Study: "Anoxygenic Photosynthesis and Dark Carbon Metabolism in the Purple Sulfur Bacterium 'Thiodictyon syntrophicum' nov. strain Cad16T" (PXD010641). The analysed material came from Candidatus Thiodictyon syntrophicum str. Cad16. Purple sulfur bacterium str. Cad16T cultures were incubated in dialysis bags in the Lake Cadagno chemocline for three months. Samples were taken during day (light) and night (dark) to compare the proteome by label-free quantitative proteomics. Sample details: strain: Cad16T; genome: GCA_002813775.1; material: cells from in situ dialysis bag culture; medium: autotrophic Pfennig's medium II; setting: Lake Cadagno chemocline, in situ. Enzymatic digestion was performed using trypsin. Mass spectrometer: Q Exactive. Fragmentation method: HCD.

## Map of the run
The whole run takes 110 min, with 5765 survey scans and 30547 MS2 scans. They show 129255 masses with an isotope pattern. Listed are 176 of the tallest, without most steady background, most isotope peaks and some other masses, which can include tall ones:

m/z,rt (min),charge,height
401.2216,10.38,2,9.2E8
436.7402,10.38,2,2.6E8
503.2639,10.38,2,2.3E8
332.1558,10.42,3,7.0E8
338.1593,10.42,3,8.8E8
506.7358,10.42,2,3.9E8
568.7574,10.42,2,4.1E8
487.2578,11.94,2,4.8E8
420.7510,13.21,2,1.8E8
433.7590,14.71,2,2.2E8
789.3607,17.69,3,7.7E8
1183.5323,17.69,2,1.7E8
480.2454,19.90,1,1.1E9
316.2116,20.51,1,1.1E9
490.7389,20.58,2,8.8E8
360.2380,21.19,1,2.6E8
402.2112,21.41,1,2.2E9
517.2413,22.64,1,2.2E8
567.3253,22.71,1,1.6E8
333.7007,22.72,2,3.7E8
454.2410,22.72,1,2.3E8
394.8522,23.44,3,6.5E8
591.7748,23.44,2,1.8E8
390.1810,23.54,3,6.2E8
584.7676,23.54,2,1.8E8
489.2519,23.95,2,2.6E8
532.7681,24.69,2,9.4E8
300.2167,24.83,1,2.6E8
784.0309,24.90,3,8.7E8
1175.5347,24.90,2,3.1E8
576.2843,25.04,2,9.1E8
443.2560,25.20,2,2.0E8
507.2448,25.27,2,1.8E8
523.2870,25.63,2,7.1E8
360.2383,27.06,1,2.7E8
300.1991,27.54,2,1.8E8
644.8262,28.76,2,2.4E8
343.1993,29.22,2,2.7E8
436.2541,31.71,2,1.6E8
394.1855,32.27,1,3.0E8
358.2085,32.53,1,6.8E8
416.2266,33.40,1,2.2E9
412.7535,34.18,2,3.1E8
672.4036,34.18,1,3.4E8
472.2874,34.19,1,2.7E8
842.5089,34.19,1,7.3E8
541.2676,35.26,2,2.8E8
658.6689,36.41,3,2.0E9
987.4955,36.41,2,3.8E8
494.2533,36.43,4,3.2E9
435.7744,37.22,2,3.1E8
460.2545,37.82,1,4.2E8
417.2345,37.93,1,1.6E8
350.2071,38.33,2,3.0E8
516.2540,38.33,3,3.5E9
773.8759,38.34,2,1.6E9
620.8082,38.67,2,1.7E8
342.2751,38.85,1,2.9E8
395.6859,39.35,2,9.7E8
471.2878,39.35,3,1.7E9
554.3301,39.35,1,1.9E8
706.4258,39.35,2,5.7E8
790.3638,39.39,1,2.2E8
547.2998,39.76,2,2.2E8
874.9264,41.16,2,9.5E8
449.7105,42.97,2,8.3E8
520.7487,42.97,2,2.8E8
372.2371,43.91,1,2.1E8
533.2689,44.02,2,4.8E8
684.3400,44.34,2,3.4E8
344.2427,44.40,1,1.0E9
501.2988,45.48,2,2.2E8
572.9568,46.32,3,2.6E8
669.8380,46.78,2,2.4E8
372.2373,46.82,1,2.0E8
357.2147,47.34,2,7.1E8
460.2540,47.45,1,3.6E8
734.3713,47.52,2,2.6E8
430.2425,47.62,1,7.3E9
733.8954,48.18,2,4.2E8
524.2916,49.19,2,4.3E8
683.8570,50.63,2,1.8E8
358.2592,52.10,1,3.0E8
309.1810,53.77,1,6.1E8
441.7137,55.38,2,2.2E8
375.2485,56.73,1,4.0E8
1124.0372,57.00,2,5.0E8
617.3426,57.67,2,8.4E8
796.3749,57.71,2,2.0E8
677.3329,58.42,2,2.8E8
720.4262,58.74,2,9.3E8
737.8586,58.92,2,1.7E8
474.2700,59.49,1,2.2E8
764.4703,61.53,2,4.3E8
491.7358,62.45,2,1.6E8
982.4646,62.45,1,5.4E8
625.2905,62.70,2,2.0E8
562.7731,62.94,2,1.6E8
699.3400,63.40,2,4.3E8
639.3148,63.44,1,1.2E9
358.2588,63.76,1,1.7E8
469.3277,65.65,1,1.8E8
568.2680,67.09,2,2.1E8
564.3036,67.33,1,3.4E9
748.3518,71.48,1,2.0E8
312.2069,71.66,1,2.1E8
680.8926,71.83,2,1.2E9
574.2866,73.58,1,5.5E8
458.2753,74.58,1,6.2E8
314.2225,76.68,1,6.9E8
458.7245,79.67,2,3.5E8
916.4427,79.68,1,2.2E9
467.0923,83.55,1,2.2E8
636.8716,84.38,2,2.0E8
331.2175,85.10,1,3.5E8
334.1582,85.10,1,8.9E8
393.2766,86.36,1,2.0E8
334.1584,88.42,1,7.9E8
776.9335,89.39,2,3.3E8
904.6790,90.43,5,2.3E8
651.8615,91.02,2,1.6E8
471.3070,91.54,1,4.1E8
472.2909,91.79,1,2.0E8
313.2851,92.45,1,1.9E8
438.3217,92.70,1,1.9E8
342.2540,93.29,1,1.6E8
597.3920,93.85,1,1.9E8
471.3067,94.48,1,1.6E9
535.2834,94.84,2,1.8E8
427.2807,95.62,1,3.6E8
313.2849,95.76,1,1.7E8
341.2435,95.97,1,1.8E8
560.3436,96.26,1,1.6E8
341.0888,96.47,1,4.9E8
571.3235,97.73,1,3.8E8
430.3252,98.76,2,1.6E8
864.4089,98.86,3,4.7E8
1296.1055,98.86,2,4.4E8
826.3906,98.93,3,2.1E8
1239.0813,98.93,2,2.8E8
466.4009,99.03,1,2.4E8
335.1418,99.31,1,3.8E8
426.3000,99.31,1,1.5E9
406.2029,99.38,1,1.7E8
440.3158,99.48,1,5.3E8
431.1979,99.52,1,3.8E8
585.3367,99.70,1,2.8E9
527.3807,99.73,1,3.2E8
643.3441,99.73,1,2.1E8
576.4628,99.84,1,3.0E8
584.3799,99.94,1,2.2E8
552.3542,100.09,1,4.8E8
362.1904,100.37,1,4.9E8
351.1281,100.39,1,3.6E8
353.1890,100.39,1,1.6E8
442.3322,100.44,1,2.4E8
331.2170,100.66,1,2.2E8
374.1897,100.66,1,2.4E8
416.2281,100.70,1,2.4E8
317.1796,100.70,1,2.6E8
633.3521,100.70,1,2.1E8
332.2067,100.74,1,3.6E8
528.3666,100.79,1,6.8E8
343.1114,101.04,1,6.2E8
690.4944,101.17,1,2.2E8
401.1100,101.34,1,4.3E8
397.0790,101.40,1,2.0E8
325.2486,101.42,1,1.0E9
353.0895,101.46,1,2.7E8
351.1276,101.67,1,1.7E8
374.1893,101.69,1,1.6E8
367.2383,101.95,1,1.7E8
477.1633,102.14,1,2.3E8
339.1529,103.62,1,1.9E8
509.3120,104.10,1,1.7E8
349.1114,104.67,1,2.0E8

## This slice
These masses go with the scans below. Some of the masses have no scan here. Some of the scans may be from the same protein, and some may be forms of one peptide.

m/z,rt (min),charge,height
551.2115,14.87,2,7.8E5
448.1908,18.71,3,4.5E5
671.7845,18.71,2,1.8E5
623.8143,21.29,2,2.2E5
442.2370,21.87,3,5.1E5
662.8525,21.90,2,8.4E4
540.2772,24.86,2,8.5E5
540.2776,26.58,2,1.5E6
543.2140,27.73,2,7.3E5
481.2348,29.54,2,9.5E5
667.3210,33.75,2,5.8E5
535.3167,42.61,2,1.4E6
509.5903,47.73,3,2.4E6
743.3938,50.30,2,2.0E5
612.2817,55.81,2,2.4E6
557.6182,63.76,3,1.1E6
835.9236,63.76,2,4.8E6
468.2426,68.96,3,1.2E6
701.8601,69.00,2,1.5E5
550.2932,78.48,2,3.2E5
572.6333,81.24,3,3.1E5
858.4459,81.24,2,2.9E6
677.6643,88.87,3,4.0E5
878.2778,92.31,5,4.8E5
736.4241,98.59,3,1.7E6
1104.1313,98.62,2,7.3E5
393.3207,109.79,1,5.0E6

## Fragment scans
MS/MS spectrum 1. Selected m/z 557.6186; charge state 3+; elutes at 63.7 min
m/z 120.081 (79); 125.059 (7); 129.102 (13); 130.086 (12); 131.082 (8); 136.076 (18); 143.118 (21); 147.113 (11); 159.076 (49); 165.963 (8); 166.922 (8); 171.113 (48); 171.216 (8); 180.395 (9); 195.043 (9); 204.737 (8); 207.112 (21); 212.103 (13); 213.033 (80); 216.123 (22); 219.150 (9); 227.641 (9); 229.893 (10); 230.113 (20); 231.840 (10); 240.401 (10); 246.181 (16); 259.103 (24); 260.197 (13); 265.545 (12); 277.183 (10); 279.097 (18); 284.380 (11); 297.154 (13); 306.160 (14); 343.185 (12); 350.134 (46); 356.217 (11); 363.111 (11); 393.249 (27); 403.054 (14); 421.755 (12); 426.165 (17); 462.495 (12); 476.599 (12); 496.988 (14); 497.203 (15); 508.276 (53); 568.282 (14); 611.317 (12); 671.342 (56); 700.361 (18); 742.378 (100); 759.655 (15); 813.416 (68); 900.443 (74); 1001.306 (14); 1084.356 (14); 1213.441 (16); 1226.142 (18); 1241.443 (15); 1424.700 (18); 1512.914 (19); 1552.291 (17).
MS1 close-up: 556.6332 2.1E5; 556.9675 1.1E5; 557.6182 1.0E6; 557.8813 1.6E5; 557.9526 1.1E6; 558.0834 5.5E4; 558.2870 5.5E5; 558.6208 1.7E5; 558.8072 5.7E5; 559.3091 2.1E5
Suggested sequence: VASGNISAASAAYDFVK (high, 99%)
Annotated peaks: imm F (120.081), y1-H2O (129.102), y1-NH3 (130.086), AS-CO internal (131.082), imm Y (136.076), a2 (143.118), y1 (147.113), AS internal (159.076), b2 (171.113), SAA-H2O internal (212.103), SAA internal (230.113), y2 (246.181), SGN internal (259.103), YD internal (279.097), b4-H2O (297.154), AYD internal (350.134), y3 (393.249), YDF internal (426.165), AYDF internal (497.203), y4 (508.276), b7-H2O (611.317), y5 (671.342), b8 (700.361), y6 (742.378), y7 (813.416), y8 (900.443)

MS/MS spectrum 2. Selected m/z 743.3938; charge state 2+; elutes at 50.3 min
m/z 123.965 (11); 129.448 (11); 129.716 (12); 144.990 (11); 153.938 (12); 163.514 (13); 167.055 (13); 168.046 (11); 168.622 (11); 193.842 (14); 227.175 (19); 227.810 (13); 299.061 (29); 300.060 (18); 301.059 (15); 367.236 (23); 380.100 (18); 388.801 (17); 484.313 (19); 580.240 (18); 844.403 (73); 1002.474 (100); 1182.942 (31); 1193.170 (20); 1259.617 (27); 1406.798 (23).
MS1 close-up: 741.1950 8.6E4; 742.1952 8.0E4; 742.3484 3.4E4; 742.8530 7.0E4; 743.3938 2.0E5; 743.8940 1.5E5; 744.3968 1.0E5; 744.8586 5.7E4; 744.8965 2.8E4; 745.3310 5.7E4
Suggested sequence: LLSAVSAPEADEVGK (low, 60%)
Annotated peaks: b2 (227.175), b4-H2O (367.236), b5 (484.313), y8 (844.403), y10 (1002.474), y13 (1259.617)

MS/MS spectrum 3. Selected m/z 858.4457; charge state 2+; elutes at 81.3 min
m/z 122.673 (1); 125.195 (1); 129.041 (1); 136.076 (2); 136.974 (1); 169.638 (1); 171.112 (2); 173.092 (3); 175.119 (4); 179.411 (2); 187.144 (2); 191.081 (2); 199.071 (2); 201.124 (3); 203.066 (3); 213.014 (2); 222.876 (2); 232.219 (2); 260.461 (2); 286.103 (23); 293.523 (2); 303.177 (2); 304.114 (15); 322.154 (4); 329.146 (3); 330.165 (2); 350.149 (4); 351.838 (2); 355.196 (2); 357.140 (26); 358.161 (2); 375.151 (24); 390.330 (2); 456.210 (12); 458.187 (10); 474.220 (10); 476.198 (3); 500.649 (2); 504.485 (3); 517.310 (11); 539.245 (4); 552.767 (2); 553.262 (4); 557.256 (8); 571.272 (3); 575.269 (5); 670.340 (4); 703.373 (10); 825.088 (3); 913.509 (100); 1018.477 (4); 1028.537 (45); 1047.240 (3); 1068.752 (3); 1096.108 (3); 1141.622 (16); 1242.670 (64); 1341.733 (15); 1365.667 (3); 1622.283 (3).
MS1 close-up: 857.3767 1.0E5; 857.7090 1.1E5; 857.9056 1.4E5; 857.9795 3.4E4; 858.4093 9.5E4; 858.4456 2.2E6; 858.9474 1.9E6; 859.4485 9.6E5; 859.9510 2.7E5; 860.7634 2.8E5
Suggested sequence: SDTAVTIDPIADLTQR (high, 99%)
Annotated peaks: AV internal (171.112), TA internal (173.092), y1 (175.119), VT internal (201.124), b2 (203.066), b3-H2O (286.103), y2 (303.177), b3 (304.114), TID internal (330.165), b4-H2O (357.140), b4 (375.151), b5-H2O (456.210), b5 (474.220), y4 (517.310), b6-H2O (557.256), b6 (575.269), b7-H2O (670.340), y6 (703.373), y8 (913.509), y9 (1028.537), y10 (1141.622), y11 (1242.670), y12 (1341.733)

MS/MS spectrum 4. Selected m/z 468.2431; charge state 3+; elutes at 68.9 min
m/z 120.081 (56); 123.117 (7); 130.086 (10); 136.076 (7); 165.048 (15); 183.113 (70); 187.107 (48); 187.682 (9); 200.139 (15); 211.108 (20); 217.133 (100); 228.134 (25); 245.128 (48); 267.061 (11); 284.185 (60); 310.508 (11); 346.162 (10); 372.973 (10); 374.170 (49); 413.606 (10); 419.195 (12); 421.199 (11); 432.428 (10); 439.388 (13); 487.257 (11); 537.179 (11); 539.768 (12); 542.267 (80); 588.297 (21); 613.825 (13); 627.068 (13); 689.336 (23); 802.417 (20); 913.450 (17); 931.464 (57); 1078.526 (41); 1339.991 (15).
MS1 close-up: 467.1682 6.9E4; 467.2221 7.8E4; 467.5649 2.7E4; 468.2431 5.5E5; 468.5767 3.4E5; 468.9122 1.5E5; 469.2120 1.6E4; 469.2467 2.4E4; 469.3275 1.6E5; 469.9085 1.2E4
Suggested sequence: LNPFELFGGHGSK (high, 99%)
Annotated peaks: imm F (120.081), y1-NH3 (130.086), a2 (200.139), b2-NH3 (211.108), PF-CO internal (217.133), b2 (228.134), PF internal (245.128), PFE internal (374.170), PFEL internal (487.257), y10++ (539.768), y6 (542.267), y11++ (588.297), y7 (689.336), y8 (802.417), y9-H2O (913.450), y9 (931.464), y10 (1078.526)

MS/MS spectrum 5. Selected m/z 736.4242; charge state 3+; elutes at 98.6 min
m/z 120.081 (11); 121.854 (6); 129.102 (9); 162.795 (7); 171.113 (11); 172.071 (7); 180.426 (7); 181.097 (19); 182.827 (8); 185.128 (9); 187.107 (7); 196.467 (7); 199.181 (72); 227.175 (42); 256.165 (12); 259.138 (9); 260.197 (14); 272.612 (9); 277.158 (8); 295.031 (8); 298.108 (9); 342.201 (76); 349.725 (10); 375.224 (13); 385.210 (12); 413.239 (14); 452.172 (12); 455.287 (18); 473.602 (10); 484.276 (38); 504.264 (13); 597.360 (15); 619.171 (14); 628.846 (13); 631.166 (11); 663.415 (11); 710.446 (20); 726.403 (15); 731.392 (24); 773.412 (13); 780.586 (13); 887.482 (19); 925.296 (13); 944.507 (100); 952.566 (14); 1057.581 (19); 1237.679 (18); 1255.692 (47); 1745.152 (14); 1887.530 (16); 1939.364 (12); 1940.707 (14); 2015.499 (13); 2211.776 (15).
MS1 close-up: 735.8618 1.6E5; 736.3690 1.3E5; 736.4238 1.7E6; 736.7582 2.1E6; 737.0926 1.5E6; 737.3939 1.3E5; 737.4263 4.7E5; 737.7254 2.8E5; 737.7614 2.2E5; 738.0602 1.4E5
Suggested sequence: LIDIIAALEPTLGGVNLEDIK (high, 99%)
Annotated peaks: y1-H2O (129.102), LG internal (171.113), IA internal (185.128), a2 (199.181), b2 (227.175), IAA internal (256.165), y2 (260.197), b3 (342.201), y3 (375.224), AALE internal (385.210), DIIA internal (413.239), b4 (455.287), y4 (504.264), b7 (710.446), y6 (731.392), y8 (887.482), y9 (944.507), b9 (952.566), y10 (1057.581), y12-H2O (1237.679), y12 (1255.692)

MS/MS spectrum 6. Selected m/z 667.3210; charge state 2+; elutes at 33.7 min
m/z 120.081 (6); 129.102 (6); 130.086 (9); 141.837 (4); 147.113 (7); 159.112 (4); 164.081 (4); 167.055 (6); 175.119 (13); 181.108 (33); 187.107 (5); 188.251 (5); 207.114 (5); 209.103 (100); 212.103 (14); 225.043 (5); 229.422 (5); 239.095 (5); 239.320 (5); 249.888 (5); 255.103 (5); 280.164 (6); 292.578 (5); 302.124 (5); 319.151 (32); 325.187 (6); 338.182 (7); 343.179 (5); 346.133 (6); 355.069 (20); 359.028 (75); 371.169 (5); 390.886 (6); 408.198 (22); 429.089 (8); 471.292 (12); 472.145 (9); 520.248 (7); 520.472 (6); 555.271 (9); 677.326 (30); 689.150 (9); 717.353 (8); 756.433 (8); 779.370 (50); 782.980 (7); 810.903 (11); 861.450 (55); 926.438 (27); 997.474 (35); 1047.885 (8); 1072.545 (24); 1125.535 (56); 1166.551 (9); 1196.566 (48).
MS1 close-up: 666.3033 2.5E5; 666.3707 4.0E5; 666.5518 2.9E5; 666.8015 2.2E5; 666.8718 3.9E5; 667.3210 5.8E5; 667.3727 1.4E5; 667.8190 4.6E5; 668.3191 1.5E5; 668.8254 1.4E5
Suggested sequence: HAQAFPSFGSER (high, 99%)
Annotated peaks: imm F (120.081), y1 (175.119), a2 (181.108), b2 (209.103), b3-H2O (319.151), b4 (408.198), b5 (555.271), y7 (779.370), y8 (926.438), y9 (997.474), y10 (1125.535), y11 (1196.566)

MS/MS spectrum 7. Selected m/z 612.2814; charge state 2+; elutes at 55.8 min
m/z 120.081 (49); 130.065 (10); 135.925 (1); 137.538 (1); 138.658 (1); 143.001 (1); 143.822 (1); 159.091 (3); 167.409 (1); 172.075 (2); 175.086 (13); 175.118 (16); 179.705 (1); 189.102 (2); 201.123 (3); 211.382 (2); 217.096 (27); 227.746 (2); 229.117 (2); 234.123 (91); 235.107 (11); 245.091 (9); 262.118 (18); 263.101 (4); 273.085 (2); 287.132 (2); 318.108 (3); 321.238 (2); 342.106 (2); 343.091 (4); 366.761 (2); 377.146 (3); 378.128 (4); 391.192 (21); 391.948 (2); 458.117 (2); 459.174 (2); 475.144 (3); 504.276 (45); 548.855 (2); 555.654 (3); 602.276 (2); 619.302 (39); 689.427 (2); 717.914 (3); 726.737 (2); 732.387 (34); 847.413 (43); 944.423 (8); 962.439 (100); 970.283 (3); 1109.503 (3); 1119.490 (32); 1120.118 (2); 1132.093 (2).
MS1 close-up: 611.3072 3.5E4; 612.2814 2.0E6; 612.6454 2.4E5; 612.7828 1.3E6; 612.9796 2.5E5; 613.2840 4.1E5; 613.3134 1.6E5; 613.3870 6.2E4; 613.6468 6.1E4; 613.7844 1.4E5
Suggested sequence: NFDDLDISER (high, 99%)
Annotated peaks: imm F (120.081), y1 (175.118), IS internal (201.123), DL internal (229.117), a2 (234.123), FD-CO internal (235.107), b2-NH3 (245.091), b2 (262.118), FD internal (263.101), y2-NH3 (287.132), b3 (377.146), FDD internal (378.128), y3 (391.192), DDLD internal (459.174), b4-NH3 (475.144), y4 (504.276), y5-NH3 (602.276), y5 (619.302), y6 (732.387), y7 (847.413), y8-H2O (944.423), y8 (962.439), y9 (1109.503)

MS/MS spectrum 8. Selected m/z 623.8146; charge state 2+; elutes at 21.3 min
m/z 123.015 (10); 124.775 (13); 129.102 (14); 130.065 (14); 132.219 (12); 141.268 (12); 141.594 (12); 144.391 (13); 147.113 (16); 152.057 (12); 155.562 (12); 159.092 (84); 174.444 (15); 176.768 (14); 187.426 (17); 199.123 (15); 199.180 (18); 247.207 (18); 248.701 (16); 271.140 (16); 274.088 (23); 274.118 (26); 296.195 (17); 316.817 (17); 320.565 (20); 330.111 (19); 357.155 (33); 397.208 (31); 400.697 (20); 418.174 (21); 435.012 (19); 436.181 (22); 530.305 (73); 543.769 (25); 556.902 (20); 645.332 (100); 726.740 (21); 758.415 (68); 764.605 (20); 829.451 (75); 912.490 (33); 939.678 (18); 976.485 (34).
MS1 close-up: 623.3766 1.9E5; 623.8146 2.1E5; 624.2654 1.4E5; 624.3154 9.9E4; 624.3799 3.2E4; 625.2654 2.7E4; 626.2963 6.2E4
Suggested sequence: AAQM[+15.9949]AIDGQVAR (fairly high, 90%)
Annotated peaks: b3 (271.140), b4 (418.174), y5 (530.305), y10-H2O++ (543.769), y6 (645.332), y7 (758.415), y8 (829.451), y9-CH4SO (912.490), y9 (976.485)

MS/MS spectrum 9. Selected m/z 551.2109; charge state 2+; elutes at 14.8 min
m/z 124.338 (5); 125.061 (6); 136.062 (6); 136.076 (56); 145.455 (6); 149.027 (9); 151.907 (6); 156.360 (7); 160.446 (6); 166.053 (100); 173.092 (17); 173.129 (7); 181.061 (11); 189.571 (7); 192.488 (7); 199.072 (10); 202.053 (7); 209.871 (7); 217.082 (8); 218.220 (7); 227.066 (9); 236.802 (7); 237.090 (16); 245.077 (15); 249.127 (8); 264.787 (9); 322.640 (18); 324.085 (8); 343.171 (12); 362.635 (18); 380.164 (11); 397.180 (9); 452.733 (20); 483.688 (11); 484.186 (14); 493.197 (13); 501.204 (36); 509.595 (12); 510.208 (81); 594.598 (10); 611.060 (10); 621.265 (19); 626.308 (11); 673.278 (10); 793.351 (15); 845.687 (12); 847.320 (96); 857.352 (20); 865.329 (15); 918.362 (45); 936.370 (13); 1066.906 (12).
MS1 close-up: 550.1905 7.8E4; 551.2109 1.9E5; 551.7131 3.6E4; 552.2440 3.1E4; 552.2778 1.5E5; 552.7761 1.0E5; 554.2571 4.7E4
Suggested sequence: EDYDRADAM[+15.9949] (low, 45%)
Annotated peaks: imm Y (136.076), y1 (166.053), y2-CH4SO (173.092), a2 (217.082), b2-H2O (227.066), y2 (237.090), b2 (245.077), DRA internal (343.171), y7-CH4SO (793.351), b7-H2O (847.320), y7 (857.352), b7 (865.329), b8-H2O (918.362), b8 (936.370)

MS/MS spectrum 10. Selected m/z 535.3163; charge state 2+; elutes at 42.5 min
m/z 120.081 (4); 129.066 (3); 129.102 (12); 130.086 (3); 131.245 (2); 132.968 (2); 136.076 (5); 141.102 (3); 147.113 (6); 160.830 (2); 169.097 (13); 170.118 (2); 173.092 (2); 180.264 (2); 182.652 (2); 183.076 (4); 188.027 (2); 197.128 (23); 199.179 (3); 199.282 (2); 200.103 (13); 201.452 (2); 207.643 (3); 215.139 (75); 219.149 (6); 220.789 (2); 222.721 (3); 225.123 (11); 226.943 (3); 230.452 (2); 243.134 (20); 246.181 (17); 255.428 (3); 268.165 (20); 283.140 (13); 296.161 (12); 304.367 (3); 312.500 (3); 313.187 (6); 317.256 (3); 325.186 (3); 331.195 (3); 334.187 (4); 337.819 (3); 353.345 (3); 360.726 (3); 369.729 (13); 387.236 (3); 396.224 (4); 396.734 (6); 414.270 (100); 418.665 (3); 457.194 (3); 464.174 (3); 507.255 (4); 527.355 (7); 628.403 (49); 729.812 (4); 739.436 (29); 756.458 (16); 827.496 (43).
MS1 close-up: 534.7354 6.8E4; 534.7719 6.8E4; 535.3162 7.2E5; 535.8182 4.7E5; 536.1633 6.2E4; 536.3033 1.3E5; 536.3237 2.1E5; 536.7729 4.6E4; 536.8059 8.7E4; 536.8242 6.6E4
Suggested sequence: ELAQTLPAVK (high, 99%)
Annotated peaks: y1-H2O (129.102), y1-NH3 (130.086), PA-CO internal (141.102), y1 (147.113), PA internal (169.097), AQ internal (200.103), a2 (215.139), b2-H2O (225.123), b2 (243.134), y2 (246.181), PAV internal (268.165), b3-H2O (296.161), LAQ internal (313.187), y7-H2O++ (369.729), y4 (414.270), y5 (527.355), y6 (628.403), y7-NH3 (739.436), y7 (756.458), y8 (827.496)

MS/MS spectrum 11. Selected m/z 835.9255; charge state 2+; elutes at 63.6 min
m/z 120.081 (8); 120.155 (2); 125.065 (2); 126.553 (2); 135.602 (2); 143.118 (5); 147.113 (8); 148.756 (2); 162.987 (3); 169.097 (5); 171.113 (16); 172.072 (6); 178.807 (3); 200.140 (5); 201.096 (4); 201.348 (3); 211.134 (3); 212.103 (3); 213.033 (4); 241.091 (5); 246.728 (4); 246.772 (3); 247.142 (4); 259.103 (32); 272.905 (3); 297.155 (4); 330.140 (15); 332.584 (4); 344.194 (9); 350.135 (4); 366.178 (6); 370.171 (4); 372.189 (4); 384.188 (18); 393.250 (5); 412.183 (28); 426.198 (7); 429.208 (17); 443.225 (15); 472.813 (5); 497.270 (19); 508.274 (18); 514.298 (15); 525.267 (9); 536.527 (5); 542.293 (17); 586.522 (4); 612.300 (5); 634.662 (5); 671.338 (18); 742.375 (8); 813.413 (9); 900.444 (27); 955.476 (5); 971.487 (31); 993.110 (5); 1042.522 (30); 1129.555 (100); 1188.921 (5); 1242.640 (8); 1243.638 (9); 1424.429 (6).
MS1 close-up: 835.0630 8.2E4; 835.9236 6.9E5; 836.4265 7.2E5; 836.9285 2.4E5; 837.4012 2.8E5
The same neutral mass as scan 1, at another charge and at about the same time. Shared peaks include that scan's b2, y1, y3, y4, y5, y6, y7 and y8.
Suggested sequence: VASGNISAASAAYDFVK (high, 99%)
Annotated peaks: imm F (120.081), a2 (143.118), y1 (147.113), b2 (171.113), GN internal (172.072), SGN-H2O internal (241.091), FV internal (247.142), SGN internal (259.103), b4-H2O (297.155), ASGN internal (330.140), AYD internal (350.135), SGNI internal (372.189), y3 (393.250), b5-NH3 (412.183), b5 (429.208), y4 (508.274), a6 (514.298), b6-NH3 (525.267), b6 (542.293), b7-NH3 (612.300), y5 (671.338), y6 (742.375), y7 (813.413), y8 (900.444), y9 (971.487), y10 (1042.522), y11 (1129.555), y12 (1242.640), y12 iso1 (1243.638)

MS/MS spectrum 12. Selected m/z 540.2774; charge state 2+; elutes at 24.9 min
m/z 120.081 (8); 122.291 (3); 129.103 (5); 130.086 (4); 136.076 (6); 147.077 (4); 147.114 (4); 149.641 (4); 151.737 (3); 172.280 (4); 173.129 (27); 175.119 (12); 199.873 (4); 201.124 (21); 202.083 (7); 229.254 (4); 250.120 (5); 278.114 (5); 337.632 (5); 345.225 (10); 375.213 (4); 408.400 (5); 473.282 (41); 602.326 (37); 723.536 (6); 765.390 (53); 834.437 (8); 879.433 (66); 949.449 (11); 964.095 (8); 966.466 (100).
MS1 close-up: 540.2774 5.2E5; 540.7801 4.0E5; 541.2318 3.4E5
Suggested sequence: ISNYEQGLR (medium, 70%); ISNYEQGIR (very low, 30%)
I/L variants: identical fragment masses.
Annotated peaks, assuming the first: imm Y (136.076), a2 (173.129), y1 (175.119), b2 (201.124), SN internal (202.083), NY-CO internal (250.120), NY internal (278.114), y3 (345.225), y4 (473.282), y5 (602.326), y6 (765.390), y7 (879.433), y8 (966.466)

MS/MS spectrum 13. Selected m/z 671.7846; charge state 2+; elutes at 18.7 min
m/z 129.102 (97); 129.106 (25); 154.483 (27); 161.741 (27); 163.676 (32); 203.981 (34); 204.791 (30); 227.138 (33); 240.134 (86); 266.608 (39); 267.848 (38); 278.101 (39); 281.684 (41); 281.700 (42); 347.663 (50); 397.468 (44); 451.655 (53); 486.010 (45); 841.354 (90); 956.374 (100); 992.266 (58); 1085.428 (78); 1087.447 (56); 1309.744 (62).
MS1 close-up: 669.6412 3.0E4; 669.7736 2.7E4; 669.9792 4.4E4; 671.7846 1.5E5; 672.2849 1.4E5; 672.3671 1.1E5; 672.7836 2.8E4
Suggested sequence: EKEDYDRADAM (fairly high, 85%)
Annotated peaks: b2-H2O (240.134), y7 (841.354), y8 (956.374), y9 (1085.428)

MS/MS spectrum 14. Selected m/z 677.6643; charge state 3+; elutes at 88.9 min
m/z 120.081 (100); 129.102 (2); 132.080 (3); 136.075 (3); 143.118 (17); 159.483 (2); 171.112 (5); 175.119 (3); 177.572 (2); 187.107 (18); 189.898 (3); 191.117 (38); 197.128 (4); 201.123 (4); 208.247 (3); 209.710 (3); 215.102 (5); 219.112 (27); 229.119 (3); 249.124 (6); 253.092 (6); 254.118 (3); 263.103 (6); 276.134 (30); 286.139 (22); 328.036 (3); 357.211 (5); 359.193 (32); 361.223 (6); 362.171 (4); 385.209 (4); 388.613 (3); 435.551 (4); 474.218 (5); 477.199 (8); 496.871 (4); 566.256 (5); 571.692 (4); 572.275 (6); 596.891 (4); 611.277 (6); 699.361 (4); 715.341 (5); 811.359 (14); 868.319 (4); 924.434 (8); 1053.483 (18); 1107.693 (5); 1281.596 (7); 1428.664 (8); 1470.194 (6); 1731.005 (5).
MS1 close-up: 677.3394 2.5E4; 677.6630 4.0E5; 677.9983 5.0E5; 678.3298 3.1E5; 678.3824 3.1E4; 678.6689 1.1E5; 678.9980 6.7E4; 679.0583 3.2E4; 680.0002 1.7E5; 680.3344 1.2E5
Suggested sequence: FAGIDVFDIELAEHDPDK (high, 99%)
Annotated peaks: imm F (120.081), y1-H2O (129.102), GI-CO internal (143.118), GI internal (171.112), DV-CO internal (187.107), a2 (191.117), ID-CO internal (201.123), DV internal (215.102), b2 (219.112), ID internal (229.119), HD internal (253.092), FD internal (263.103), b3 (276.134), GID internal (286.139), y3 (359.193), DVF internal (362.171), GIDV internal (385.209), y4 (474.218), DVFD internal (477.199), y5 (611.277), y7 (811.359), y8 (924.434), y9 (1053.483), y11 (1281.596), y12 (1428.664)

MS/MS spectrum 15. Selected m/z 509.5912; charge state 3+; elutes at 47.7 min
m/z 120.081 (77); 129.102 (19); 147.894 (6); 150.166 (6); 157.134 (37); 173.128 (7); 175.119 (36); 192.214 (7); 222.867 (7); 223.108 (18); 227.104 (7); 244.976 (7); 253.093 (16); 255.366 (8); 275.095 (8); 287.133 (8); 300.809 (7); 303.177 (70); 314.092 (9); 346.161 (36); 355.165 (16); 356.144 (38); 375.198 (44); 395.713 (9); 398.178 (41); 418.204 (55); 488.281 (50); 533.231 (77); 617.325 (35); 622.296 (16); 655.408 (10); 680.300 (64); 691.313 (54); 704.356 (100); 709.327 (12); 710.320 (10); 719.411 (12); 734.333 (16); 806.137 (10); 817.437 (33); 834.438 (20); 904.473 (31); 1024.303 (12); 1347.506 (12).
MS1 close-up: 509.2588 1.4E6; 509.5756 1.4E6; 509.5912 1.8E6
Suggested sequence: HDQQLSLSELAER isolated at M+1 (high, 99%)
Annotated peaks: y1 (175.119), b2 (253.093), y2-NH3 (287.133), b6-H2O++ (346.161), b6++ (355.165), y3 (375.198), y4 (488.281), y5 (617.325), b5 (622.296), b6-H2O (691.313), y6 (704.356), b6 (709.327), y7 (817.437), y8 (904.473)

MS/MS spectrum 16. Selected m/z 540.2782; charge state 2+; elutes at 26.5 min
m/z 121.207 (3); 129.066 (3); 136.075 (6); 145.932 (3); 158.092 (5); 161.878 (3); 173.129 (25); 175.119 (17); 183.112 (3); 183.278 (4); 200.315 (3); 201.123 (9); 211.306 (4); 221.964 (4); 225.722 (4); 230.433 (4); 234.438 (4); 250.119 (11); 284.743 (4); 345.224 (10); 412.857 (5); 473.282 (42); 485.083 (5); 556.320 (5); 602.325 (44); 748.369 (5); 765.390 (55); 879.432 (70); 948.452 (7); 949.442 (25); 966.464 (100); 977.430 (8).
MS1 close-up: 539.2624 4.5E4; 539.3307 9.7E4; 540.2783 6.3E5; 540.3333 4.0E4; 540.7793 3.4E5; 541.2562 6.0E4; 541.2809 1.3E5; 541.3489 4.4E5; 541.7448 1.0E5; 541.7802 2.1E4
Suggested sequence: ISNYEQGLR (medium, 70%); ISNYEQGIR (very low, 30%)
I/L variants: identical fragment masses.
Annotated peaks, assuming the first: imm Y (136.075), y1-NH3 (158.092), a2 (173.129), y1 (175.119), b2-H2O (183.112), b2 (201.123), y3 (345.224), y4 (473.282), y5 (602.325), y6-NH3 (748.369), y6 (765.390), y7 (879.432), y8-H2O (948.452), y8-NH3 (949.442), y8 (966.464)

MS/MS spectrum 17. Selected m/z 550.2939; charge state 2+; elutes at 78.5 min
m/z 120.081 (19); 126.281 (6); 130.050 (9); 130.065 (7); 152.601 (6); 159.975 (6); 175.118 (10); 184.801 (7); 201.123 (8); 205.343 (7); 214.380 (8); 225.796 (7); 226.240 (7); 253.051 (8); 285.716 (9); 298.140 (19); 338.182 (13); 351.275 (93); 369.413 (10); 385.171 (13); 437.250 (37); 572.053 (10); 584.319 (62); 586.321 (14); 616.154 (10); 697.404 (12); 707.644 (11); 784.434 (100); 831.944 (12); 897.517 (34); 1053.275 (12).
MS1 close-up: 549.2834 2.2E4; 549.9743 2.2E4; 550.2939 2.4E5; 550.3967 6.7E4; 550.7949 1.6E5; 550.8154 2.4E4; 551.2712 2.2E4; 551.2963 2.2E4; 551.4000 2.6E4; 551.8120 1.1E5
Suggested sequence: DSLSLFVYR (high, 99%)
Annotated peaks: imm F (120.081), y1 (175.118), SL internal (201.123), b3-H2O (298.140), y2 (338.182), b4-H2O (385.171), y3 (437.250), y4 (584.319), y5 (697.404), y6 (784.434), y7 (897.517)

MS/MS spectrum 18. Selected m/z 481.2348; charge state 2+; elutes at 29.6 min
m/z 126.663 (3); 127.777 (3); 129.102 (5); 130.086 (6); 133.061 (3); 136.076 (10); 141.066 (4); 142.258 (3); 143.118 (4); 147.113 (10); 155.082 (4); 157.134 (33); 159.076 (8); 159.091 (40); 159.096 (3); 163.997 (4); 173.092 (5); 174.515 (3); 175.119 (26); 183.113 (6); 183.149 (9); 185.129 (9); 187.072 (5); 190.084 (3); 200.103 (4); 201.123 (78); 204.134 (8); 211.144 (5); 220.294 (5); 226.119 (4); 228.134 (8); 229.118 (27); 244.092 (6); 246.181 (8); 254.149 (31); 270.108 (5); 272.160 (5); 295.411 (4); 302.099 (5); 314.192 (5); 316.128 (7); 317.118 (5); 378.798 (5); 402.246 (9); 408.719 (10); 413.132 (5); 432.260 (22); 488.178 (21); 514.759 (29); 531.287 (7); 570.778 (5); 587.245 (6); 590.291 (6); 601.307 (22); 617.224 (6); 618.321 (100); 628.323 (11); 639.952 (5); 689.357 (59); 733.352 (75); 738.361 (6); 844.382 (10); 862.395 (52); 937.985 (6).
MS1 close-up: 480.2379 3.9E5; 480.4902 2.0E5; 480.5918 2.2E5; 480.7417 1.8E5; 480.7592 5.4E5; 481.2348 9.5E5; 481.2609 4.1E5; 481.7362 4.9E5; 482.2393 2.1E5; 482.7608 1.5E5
Suggested sequence: VEDGEWVK (high, 99%)
Annotated peaks: y1-H2O (129.102), y1-NH3 (130.086), y1 (147.113), GE-CO internal (159.076), imm W (159.091), GE internal (187.072), a2 (201.123), b2 (229.118), y2 (246.181), EDG internal (302.099), EW internal (316.128), y3 (432.260), DGEW internal (488.178), y5 (618.321), y6 (733.352), y7-H2O (844.382), y7 (862.395)

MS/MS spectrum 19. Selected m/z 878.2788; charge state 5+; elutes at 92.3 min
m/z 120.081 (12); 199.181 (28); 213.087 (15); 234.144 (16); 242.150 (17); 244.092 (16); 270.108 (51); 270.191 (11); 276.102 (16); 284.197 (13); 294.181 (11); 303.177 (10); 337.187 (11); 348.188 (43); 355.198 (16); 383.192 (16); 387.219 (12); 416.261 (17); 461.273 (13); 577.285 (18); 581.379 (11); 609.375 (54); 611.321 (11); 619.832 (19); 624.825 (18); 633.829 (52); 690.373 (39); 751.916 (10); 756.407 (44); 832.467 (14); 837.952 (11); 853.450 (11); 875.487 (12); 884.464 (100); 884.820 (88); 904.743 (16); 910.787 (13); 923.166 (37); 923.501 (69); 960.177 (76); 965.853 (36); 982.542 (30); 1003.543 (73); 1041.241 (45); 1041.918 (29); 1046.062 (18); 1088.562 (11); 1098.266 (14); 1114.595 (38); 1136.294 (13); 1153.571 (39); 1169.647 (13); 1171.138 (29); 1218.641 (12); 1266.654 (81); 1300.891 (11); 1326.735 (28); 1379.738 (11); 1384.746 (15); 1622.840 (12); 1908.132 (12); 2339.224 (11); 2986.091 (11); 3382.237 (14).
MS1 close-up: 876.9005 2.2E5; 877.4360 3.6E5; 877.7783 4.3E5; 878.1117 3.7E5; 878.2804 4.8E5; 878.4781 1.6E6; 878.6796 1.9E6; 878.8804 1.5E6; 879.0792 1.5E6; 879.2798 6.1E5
Suggested sequence: LREPIM[+15.9949]QPDGLIIQDPTLLHQVDVFSGLRPDGFVLINSK (fairly high, 90%)
Annotated peaks: imm F (120.081), PD internal (213.087), y2 (234.144), IQ internal (242.150), QD internal (244.092), PDG internal (270.108), b2 (270.191), M[+15.9949]Q internal (276.102), GLI internal (284.197), y3 (348.188), PDGL internal (383.192), y4 (461.273), b10++ (577.285), a5 (581.379), b5 (609.375), b11-H2O++ (624.825), b11++ (633.829), b12++ (690.373), y14++ (751.916), b6 (756.407), b7 (884.464), y24+++ (884.820), y25+++ (923.166), y17-H2O++ (923.501), y26+++ (965.853), y27+++ (1003.543), y28+++ (1041.241), y19++ (1046.062), y20++ (1114.595), y31+++ (1136.294), b10 (1153.571), y21++ (1171.138), b11 (1266.654), y24++ (1326.735), b12 (1379.738)

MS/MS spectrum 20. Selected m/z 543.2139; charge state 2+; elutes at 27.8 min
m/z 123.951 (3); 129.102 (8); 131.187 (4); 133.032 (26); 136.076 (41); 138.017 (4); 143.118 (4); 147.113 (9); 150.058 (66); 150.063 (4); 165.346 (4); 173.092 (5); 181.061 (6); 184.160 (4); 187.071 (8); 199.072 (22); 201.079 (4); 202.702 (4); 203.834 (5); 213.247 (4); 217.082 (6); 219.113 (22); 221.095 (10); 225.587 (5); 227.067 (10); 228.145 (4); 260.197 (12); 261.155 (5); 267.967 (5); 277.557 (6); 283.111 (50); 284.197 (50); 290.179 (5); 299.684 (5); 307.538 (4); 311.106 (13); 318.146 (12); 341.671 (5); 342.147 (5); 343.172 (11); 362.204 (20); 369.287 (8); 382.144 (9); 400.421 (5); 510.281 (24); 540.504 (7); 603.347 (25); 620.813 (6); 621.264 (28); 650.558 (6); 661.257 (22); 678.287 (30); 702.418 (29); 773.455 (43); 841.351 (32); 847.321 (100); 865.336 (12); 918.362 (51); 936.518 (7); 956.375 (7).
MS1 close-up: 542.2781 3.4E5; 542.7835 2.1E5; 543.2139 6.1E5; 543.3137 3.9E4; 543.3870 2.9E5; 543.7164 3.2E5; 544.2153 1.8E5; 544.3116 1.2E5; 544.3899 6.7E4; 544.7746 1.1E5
Suggested sequence: EDYDRADAM (fairly high, 90%)
Annotated peaks: imm Y (136.076), y1 (150.058), AD internal (187.071), a2 (217.082), y2 (221.095), b2-H2O (227.067), RA internal (228.145), DRA internal (343.172), b5-H2O (661.257), y6 (678.287), y7 (841.351), b7-H2O (847.321), b7 (865.336), b8-H2O (918.362), y8 (956.375)
Another precursor seems to contribute: M[+15.9949]YAVIQTGGK [z=2] - y1 (147.113), y3 (261.155), b2 (311.106), y4 (362.204), b3 (382.144), y6 (603.347), y7 (702.418), y8 (773.455), y9 (936.518)

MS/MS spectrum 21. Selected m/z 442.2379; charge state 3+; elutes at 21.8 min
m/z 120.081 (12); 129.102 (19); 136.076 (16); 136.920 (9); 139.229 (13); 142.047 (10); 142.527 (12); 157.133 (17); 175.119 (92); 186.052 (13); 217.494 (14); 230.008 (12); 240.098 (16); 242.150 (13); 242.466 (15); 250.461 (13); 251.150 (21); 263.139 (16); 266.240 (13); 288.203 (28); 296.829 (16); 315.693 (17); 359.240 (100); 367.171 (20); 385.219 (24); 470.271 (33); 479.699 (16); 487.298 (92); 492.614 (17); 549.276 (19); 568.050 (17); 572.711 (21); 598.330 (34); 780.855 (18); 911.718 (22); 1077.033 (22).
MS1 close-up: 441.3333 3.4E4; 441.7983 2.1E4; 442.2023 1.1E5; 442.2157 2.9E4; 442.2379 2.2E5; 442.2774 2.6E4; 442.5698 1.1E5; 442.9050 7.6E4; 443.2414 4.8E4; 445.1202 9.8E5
Suggested sequence: TQHLSAAEQALR (fairly high, 90%)
Annotated peaks: y1 (175.119), HL internal (251.150), y2 (288.203), y3 (359.240), b3 (367.171), y4-NH3 (470.271), y4 (487.298), b5-H2O (549.276), y5-H2O (598.330)

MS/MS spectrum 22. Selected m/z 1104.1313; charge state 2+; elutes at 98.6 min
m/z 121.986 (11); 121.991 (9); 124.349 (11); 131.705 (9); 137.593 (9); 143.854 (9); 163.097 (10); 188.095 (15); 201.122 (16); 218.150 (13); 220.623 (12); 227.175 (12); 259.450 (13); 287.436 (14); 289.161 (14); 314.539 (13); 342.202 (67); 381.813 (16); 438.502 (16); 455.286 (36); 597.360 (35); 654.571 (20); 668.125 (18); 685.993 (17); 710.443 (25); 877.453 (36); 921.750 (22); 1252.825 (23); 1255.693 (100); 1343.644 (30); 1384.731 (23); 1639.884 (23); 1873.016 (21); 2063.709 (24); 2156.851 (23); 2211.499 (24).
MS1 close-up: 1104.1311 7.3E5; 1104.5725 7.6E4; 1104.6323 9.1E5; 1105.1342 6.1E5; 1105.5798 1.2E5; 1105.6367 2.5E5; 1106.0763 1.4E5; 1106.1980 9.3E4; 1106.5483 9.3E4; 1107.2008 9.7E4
The same neutral mass as scan 5, in a different charge state and at about the same time. Recurring here: that scan's b2, b3, b4, b7 and y12.
Suggested sequence: LIDIIAALEPTLGGVNLEDIK (fairly high, 90%)
Annotated peaks: b2 (227.175), b3 (342.202), b4 (455.286), b7 (710.443), y12 (1255.693), y13 (1384.731), y16 (1639.884)

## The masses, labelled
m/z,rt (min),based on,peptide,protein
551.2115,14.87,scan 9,EDYDRADAM[+15.9949] (only a guess),"2-oxoacid:acceptor oxidoreductase (A0A2K8UGK3), if the peptide is right"
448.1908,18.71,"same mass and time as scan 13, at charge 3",EKEDYDRADAM,2-oxoacid:acceptor oxidoreductase (A0A2K8UGK3)
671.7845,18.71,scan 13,EKEDYDRADAM,2-oxoacid:acceptor oxidoreductase (A0A2K8UGK3)
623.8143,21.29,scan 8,AAQM[+15.9949]AIDGQVAR,NADP-dependent malic enzyme (A0A2K8UBD7)
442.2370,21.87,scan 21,TQHLSAAEQALR,NADP-dependent malic enzyme (A0A2K8UBD7)
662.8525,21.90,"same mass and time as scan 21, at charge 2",TQHLSAAEQALR,NADP-dependent malic enzyme (A0A2K8UBD7)
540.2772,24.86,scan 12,ISNYEQGLR (I or L uncertain),HTH cro/C1-type domain-containing protein (A0A2K8UCX8)
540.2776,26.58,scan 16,ISNYEQGLR (I or L uncertain),HTH cro/C1-type domain-containing protein (A0A2K8UCX8)
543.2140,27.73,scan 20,EDYDRADAM,2-oxoacid:acceptor oxidoreductase (A0A2K8UGK3)
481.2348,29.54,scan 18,VEDGEWVK,Heterodisulfide reductase (A0A2K8U9Y9)
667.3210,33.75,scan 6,HAQAFPSFGSER,2-oxoacid:acceptor oxidoreductase (A0A2K8UGK3)
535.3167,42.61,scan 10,ELAQTLPAVK,HTH cro/C1-type domain-containing protein (A0A2K8UCX8)
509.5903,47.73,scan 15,HDQQLSLSELAER isolated at M+1,HTH cro/C1-type domain-containing protein (A0A2K8UCX8)
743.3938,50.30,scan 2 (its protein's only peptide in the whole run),LLSAVSAPEADEVGK (uncertain),"AAA+ family ATPase (A0A2K8U3D9), if the peptide is right (rests on one peptide)"
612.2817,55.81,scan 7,NFDDLDISER,2-oxoacid:acceptor oxidoreductase (A0A2K8UGK3)
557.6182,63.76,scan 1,VASGNISAASAAYDFVK,2-oxoacid:acceptor oxidoreductase (A0A2K8UGK3)
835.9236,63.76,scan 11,VASGNISAASAAYDFVK,2-oxoacid:acceptor oxidoreductase (A0A2K8UGK3)
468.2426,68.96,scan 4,LNPFELFGGHGSK,Heterodisulfide reductase (A0A2K8U9Y9)
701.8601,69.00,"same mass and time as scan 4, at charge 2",LNPFELFGGHGSK,Heterodisulfide reductase (A0A2K8U9Y9)
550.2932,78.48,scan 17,DSLSLFVYR,NADP-dependent malic enzyme (A0A2K8UBD7)
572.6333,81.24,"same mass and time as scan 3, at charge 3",SDTAVTIDPIADLTQR,HTH cro/C1-type domain-containing protein (A0A2K8UCX8)
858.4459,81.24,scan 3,SDTAVTIDPIADLTQR,HTH cro/C1-type domain-containing protein (A0A2K8UCX8)
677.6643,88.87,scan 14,FAGIDVFDIELAEHDPDK,NADP-dependent malic enzyme (A0A2K8UBD7)
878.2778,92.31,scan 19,LREPIM[+15.9949]QPDGLIIQDPTLLHQVDVFSGLRPDGFVLINSK,2-oxoacid:acceptor oxidoreductase (A0A2K8UGK3)
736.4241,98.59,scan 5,LIDIIAALEPTLGGVNLEDIK,NADP-dependent malic enzyme (A0A2K8UBD7)
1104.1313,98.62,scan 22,LIDIIAALEPTLGGVNLEDIK,NADP-dependent malic enzyme (A0A2K8UBD7)
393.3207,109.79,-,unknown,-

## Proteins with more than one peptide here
- Scans 1, 6, 7, 11, 13, 19 and 20: 6 peptides of 2-oxoacid:acceptor oxidoreductase (THSYN_07075, A0A2K8UGK3, Candidatus Thiodictyon). These scans cover residues 31-42, 60-98, 100-109, 168-184 and 186-196 of its 196 residues. Scan 9 may belong here too.
- Scans 3, 10, 12, 15 and 16: 4 peptides of HTH cro/C1-type domain-containing protein (THSYN_22440, A0A2K8UCX8, Candidatus Thiodictyon). These scans cover residues 2-17, 27-39, 48-56 and 111-120 of its 127 residues.
- Scans 4 and 18: 2 peptides of Heterodisulfide reductase (THSYN_16430, A0A2K8U9Y9, Candidatus Thiodictyon). These scans cover residues 30-37 and 177-189 of its 213 residues.
- Scans 5, 8, 14, 17, 21 and 22: 5 peptides of NADP-dependent malic enzyme (THSYN_19390, A0A2K8UBD7, Candidatus Thiodictyon). These scans cover residues 2-13, 108-146, 424-432 and 467-478 of its 767 residues.